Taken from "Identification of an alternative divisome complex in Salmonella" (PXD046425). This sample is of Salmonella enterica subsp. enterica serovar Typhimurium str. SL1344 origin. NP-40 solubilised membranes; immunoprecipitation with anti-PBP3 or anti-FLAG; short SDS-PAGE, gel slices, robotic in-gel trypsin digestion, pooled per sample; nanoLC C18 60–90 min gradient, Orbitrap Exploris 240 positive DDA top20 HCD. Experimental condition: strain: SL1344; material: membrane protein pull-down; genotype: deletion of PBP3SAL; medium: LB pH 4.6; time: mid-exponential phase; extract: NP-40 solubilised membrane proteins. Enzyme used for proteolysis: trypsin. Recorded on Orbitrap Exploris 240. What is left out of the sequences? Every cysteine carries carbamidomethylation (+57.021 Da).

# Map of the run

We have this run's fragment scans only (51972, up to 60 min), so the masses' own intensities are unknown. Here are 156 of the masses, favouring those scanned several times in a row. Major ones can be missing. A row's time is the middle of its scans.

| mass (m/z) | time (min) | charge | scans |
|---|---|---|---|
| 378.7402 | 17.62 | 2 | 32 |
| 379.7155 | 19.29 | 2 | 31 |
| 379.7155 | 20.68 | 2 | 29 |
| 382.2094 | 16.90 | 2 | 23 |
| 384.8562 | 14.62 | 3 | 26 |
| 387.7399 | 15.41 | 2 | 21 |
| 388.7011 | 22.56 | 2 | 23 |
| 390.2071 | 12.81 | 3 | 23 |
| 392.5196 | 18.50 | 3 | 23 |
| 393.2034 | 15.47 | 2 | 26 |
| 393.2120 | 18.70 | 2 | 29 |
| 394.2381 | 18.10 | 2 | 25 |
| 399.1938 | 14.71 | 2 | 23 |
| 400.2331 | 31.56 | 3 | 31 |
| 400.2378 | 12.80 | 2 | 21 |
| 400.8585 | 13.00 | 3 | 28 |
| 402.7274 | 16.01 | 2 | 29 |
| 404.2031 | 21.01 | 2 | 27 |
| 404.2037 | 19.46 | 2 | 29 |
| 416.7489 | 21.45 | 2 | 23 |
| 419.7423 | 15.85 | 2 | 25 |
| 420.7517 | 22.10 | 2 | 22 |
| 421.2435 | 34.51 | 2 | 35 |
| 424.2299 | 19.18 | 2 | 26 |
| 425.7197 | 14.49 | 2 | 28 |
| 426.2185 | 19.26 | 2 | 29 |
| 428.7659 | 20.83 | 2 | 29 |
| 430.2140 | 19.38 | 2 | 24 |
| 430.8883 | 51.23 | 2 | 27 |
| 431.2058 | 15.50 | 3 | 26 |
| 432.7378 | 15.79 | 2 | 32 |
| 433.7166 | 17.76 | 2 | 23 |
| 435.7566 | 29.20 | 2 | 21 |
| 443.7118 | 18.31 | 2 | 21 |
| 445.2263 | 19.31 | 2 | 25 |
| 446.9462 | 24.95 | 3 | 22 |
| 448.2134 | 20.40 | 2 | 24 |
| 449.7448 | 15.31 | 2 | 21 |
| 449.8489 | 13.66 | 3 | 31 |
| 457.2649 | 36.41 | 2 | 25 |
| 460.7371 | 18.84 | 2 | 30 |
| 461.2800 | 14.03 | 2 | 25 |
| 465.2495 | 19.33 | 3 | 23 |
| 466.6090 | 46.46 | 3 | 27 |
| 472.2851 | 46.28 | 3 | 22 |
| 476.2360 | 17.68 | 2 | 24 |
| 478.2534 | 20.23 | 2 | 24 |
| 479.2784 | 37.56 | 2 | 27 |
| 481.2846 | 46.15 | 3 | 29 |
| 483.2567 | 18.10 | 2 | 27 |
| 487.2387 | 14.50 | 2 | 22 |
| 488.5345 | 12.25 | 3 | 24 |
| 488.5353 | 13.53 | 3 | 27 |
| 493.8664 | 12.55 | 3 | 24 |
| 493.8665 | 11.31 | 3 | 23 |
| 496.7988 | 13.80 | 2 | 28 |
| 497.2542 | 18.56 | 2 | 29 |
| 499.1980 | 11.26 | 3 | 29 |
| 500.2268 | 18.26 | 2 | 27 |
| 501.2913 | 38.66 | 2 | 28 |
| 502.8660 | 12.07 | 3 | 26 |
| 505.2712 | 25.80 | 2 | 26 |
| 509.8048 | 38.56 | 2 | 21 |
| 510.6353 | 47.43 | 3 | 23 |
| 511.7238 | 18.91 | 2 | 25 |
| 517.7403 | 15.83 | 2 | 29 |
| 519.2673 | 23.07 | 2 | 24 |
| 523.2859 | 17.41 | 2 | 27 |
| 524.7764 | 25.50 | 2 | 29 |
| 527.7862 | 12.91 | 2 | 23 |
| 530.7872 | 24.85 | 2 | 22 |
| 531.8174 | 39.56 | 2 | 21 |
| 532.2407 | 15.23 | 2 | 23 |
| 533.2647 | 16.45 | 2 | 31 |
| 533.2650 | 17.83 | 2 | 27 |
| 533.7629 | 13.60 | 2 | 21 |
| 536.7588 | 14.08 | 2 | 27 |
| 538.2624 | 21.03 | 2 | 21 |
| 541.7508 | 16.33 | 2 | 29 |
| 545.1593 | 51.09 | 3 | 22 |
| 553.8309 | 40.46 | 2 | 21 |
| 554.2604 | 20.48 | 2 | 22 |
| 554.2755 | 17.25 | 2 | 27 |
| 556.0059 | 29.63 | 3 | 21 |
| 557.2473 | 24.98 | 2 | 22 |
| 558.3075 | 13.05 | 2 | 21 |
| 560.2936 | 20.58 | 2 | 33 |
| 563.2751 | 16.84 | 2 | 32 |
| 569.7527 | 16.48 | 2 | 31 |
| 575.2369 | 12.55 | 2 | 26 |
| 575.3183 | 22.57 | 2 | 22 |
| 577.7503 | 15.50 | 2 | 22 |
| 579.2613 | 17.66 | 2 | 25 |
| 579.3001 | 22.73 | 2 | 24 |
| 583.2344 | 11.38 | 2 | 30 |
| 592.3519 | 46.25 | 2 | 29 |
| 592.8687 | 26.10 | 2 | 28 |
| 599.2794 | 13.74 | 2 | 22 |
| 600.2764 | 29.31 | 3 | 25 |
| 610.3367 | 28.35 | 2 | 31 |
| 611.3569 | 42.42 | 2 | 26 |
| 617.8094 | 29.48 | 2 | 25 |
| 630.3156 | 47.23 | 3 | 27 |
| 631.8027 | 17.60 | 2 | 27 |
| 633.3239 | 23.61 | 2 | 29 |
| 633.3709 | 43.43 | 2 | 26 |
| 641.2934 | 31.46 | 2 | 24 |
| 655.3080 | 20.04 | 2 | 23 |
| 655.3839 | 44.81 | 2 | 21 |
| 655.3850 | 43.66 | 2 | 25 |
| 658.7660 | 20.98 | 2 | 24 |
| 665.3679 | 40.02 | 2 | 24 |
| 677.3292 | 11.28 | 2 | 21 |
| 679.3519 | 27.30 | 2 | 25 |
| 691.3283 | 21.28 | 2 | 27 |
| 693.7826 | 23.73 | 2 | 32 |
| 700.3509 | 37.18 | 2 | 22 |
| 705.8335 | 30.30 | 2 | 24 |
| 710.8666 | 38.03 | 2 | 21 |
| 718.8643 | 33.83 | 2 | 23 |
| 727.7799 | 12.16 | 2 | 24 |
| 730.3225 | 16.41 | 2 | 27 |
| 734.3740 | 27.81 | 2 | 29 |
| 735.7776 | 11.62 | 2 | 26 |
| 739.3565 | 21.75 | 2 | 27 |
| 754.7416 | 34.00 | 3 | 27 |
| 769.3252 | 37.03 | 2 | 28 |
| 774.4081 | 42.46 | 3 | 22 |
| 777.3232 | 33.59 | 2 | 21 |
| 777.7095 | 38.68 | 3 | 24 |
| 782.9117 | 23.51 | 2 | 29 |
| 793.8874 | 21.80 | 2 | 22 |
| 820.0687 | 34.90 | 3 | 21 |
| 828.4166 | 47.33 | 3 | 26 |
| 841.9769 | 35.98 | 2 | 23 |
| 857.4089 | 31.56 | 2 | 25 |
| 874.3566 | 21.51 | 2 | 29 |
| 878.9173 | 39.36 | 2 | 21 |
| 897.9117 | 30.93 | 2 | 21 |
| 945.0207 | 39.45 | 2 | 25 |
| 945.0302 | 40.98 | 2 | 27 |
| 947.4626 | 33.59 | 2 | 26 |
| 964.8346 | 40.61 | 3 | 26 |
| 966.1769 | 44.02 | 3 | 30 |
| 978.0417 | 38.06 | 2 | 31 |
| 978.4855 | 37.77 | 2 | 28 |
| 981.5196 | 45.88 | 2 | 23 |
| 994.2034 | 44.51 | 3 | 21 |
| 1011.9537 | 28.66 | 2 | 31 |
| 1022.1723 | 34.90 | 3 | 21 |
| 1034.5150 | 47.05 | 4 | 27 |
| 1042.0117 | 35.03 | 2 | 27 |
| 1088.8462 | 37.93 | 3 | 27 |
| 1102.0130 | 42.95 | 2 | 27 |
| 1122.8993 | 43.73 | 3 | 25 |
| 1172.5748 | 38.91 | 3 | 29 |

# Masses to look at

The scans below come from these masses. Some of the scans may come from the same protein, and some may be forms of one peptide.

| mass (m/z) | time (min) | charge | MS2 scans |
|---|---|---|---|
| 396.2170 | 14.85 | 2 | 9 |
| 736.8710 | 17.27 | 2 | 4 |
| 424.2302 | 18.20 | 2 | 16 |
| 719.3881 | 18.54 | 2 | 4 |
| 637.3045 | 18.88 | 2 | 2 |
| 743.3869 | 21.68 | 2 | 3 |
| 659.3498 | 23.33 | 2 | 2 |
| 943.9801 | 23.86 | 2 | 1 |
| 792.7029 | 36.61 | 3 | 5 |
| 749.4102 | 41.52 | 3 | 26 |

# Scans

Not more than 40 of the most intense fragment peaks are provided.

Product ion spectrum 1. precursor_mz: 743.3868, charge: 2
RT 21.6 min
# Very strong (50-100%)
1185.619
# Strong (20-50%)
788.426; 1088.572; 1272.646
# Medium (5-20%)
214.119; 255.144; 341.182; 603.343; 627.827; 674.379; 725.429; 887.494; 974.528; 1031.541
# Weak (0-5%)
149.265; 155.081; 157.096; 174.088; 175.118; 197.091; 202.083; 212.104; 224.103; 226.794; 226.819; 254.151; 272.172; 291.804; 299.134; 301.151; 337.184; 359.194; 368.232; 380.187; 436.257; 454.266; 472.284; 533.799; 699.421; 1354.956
Proposed peptides:
  VNSPGGSVNASEVIR	99%
Annotation: y12 at 1185.619, y7 at 788.426, y11 at 1088.572, y13 at 1272.646, y10 at 1031.541, b2 at 214.119, y8 at 887.494, y9 at 974.528, y6 at 674.379, y13-H2O 2+ at 627.827, y5 at 603.343, y1 at 175.118, b3 at 301.151, PG internal at 155.081, NSP internal at 299.134, PGG internal at 212.104, b2-NH3 at 197.091, b4-H2O at 380.187, NS-CO internal at 174.088, NS internal at 202.083

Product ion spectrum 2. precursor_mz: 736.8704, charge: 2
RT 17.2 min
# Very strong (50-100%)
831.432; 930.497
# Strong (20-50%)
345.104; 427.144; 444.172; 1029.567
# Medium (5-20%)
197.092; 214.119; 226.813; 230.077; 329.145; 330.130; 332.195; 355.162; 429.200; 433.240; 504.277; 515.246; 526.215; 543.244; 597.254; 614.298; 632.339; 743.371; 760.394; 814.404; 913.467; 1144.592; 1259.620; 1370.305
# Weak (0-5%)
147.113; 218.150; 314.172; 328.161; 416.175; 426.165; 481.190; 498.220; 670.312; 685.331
Proposed peptides:
  VNDDVVAQQATNAK	99%
Annotation: y8 at 831.432, y9 at 930.497, b4 at 444.172, NDD internal at 345.104, b4-NH3 at 427.144, y10 at 1029.567, y4 at 433.240, y7 at 760.394, b2 at 214.119, ND internal at 230.077, y5 at 504.277, y6 at 632.339, b5 at 543.244, y7-NH3 at 743.371, y12 at 1259.620, y11 at 1144.592, b3 at 329.145, y8-NH3 at 814.404, y3 at 332.195, DDV internal at 330.130, b5-NH3 at 526.215, y9-NH3 at 913.467, a5 at 515.246, b2-NH3 at 197.092, DDVV internal at 429.200, y1 at 147.113, y2 at 218.150, b4-H2O at 426.165, DVV internal at 314.172, AQQ internal at 328.161, a4 at 416.175

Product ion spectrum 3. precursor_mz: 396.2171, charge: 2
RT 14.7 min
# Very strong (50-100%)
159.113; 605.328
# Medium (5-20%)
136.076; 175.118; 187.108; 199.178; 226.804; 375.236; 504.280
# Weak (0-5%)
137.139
Proposed peptides:
  SVTELSR	98%
Annotation: y5 at 605.328, a2 at 159.113, y4 at 504.280, y3 at 375.236, b2 at 187.108, y1 at 175.118

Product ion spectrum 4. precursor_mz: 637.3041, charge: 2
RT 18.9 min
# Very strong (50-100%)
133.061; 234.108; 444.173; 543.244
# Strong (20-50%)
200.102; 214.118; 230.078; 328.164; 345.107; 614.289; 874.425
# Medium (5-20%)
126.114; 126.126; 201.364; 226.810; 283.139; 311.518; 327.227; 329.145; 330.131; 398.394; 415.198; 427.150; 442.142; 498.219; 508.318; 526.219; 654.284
Relative to scan 2, this peptide measures about 199.13 Da lighter. The peaks in common include that scan's b2, b3, b4 and b5. Moved by the same mass: scan 2's y3 to 133.061 (y1 here), y4 to 234.108 (y2 here).
Proposed peptides:
  VNDDVVAQQATN	99%
Annotation: b4 at 444.173, y1 at 133.061, b5 at 543.244, y2 at 234.108, y6-H2O at 614.289, NDD internal at 345.107, AQQ internal at 328.164, AQ internal at 200.102, b2 at 214.118, ND internal at 230.078, DDV internal at 330.131, b5-NH3 at 526.219, b4-NH3 at 427.150, b3 at 329.145, y4-H2O at 415.198

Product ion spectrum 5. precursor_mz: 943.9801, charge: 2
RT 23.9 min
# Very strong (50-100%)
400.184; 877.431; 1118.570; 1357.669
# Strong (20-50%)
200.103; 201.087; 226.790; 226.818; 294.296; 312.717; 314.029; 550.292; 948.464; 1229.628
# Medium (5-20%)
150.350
Proposed peptides:
  AEAQLQQGLAATSDENLK	90%
Annotation: y11 at 1118.570, y8 at 877.431, y13-NH3 at 1357.669, b4 at 400.184, y9 at 948.464, AQ internal at 200.103, b2 at 201.087

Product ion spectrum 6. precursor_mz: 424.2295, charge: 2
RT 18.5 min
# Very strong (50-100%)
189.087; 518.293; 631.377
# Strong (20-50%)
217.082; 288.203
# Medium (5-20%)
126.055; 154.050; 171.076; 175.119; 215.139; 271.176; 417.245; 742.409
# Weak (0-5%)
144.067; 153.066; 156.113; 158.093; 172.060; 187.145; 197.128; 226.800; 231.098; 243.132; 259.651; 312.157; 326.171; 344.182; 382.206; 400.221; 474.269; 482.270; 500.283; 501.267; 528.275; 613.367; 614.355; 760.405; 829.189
Proposed peptides:
  SEITELR	99%
Annotation: y5 at 631.377, y4 at 518.293, a2 at 189.087, b2 at 217.082, y2 at 288.203, y3 at 417.245, y1 at 175.119, y6-H2O at 742.409, y2-NH3 at 271.176, IT internal at 215.139, IT-H2O internal at 197.128, y4-NH3 at 501.267, EIT-H2O internal at 326.171, y5-H2O at 613.367, TE internal at 231.098, EIT internal at 344.182, y5-NH3 at 614.355, y1-NH3 at 158.093, y4-H2O at 500.283, IT-CO internal at 187.145, y3-NH3 at 400.221, EI internal at 243.132, y4 2+ at 259.651, b3-H2O at 312.157

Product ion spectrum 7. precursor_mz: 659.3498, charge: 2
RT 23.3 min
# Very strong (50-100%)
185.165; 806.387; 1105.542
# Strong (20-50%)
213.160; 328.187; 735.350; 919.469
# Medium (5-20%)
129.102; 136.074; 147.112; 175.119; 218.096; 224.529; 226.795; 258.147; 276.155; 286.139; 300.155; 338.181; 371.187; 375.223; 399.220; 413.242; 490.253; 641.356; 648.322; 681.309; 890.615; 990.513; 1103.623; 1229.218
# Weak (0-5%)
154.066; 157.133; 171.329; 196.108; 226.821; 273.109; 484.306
Proposed peptides:
  LVDALASSADVEK	99%
Annotation: y8 at 806.387, y11 at 1105.542, a2 at 185.165, y7 at 735.350, y9 at 919.469, b3 at 328.187, b2 at 213.160, DAL internal at 300.155, y6 at 648.322, y10 at 990.513, VDA internal at 286.139, y3 at 375.223, b4 at 399.220, y1 at 147.112, y2 at 276.155, y2-H2O at 258.147, y4 at 490.253, y1-H2O at 129.102

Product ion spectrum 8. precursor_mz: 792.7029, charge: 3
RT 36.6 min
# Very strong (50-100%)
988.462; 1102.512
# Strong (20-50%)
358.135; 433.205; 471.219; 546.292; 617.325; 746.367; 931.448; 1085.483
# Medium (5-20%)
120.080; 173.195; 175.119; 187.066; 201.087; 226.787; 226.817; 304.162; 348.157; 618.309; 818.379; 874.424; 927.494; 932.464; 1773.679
Proposed peptides:
  NDQLFAEIDDLNGGQEAIEER	99%
Annotation: y9 at 988.462, y10 at 1102.512, b3 at 358.135, y5 at 617.325, y3 at 433.205, b8 at 931.448, y6 at 746.367, b4 at 471.219, y10-NH3 at 1085.483, y4 at 546.292, b7 at 818.379, y2 at 304.162, y1 at 175.119, imm(F) at 120.080, FAE internal at 348.157, y7 at 874.424, AE internal at 201.087

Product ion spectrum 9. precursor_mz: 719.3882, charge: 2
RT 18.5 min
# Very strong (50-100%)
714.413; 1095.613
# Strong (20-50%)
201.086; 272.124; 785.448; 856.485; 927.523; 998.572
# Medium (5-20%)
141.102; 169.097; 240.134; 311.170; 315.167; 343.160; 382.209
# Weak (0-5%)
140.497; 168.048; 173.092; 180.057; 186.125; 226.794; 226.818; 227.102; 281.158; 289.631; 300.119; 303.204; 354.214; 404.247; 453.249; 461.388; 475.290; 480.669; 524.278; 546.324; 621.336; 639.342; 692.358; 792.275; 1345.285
Proposed peptides:
  AEAAPAAAAPAAATGVK	99%
Annotation: y13 at 1095.613, y8 at 714.413, b3 at 272.124, y11 at 927.523, b2 at 201.086, y9 at 785.448, y10 at 856.485, AAPA internal at 311.170, AAP internal at 240.134, PAAAA internal at 382.209, AP internal at 169.097, b4 at 343.160, AP-CO internal at 141.102, a4 at 315.167, a2 at 173.092, y6 at 546.324, y4 at 404.247, y5 at 475.290, y3 at 303.204

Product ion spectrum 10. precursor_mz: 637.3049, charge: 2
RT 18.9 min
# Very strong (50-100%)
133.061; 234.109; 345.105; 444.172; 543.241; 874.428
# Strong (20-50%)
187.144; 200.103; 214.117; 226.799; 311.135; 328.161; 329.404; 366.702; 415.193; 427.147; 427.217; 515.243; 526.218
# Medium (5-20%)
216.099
The same precursor as scan 4 and at about the same time. Recurring here: that scan's b2, b4, b5, y1 and y2.
Proposed peptides:
  VNDDVVAQQATN	90%
Annotation: y1 at 133.061, b5 at 543.241, b4 at 444.172, NDD internal at 345.105, y2 at 234.109, y4-H2O at 415.193, b4-NH3 at 427.147, b5-NH3 at 526.218, AQ internal at 200.103, b2 at 214.117, a5 at 515.243, b3-H2O at 311.135, AQQ internal at 328.161, y2-H2O at 216.099

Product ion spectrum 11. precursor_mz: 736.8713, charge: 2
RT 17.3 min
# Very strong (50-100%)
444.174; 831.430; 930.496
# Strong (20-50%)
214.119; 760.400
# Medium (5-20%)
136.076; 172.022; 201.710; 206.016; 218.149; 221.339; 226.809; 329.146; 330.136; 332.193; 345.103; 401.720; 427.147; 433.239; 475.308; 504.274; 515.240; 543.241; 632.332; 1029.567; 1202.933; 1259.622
The same precursor as scan 2 and at about the same time. Shared peaks include that scan's y4, y5, y6, y7, y8, y9, y10 and y12.
Proposed peptides:
  VNDDVVAQQATNAK	99%
Annotation: y8 at 831.430, y9 at 930.496, b4 at 444.174, b2 at 214.119, y7 at 760.400, NDD internal at 345.103, y12 at 1259.622, y4 at 433.239, b5 at 543.241, y10 at 1029.567, b4-NH3 at 427.147, y6 at 632.332, y2 at 218.149, y3 at 332.193, y5 at 504.274, b3 at 329.146

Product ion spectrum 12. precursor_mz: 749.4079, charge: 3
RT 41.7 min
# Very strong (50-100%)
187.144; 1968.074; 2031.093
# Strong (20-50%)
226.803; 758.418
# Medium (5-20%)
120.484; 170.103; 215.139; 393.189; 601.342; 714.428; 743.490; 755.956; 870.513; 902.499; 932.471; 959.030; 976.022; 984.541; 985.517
Proposed peptides: unknown

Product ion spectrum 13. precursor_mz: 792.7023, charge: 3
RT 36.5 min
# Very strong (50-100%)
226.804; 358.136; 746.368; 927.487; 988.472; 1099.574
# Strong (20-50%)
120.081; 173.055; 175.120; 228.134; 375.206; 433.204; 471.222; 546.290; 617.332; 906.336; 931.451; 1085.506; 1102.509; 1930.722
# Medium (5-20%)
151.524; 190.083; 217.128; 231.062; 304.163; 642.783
Same precursor as scan 8 and at about the same time. Recurring here: that scan's y1, y2, y3, y4, y5, y6, y9 and y10.
Proposed peptides:
  NDQLFAEIDDLNGGQEAIEER	99%
Annotation: y9 at 988.472, y6 at 746.368, b3 at 358.136, y5 at 617.332, b8 at 931.451, y10 at 1102.509, y10-NH3 at 1085.506, y4 at 546.290, y3 at 433.204, imm(F) at 120.081, LN internal at 228.134, b4 at 471.222, y1 at 175.120, y2 at 304.163, DD internal at 231.062

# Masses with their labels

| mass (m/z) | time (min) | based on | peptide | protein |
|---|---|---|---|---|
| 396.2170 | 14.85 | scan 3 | SVTELSR | Acetyltransferase component of pyruvate dehydrogenase complex (A0A718NY24) |
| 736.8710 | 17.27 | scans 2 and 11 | VNDDVVAQQATNAK | ftsB |
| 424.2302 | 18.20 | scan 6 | SEITELR | KRT10 of Homo sapiens (or a close relative), a contaminant |
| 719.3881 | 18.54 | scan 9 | AEAAPAAAAPAAATGVK | Acetyltransferase component of pyruvate dehydrogenase complex (A0A718NY24) |
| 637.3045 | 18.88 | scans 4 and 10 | VNDDVVAQQATN | ftsB |
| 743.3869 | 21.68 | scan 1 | VNSPGGSVNASEVIR | sppA |
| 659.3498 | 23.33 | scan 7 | LVDALASSADVEK | sppA |
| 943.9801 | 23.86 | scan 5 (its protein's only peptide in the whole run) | AEAQLQQGLAATSDENLK | yfgM (rests on one peptide) |
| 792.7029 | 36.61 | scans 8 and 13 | NDQLFAEIDDLNGGQEAIEER | ftsB |
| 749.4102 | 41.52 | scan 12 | unknown | - |

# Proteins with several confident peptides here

- Scans 1 and 7: 2 peptides of Protease 4 (sppA, Q8Z6F3). These scans cover residues 281-293 and 372-386 of its 618 residues.
- Scans 2, 4, 8, 10, 11 and 13: 3 peptides of Cell division protein FtsB (ftsB, P64162). These scans cover residues 32-45 and 50-70 of its 103 residues.
- Scans 3 and 9: 2 peptides of Acetyltransferase component of pyruvate dehydrogenase complex (G1W59_06435, A0A718NY24). These scans cover residues 191-207 and 517-523 of its 629 residues.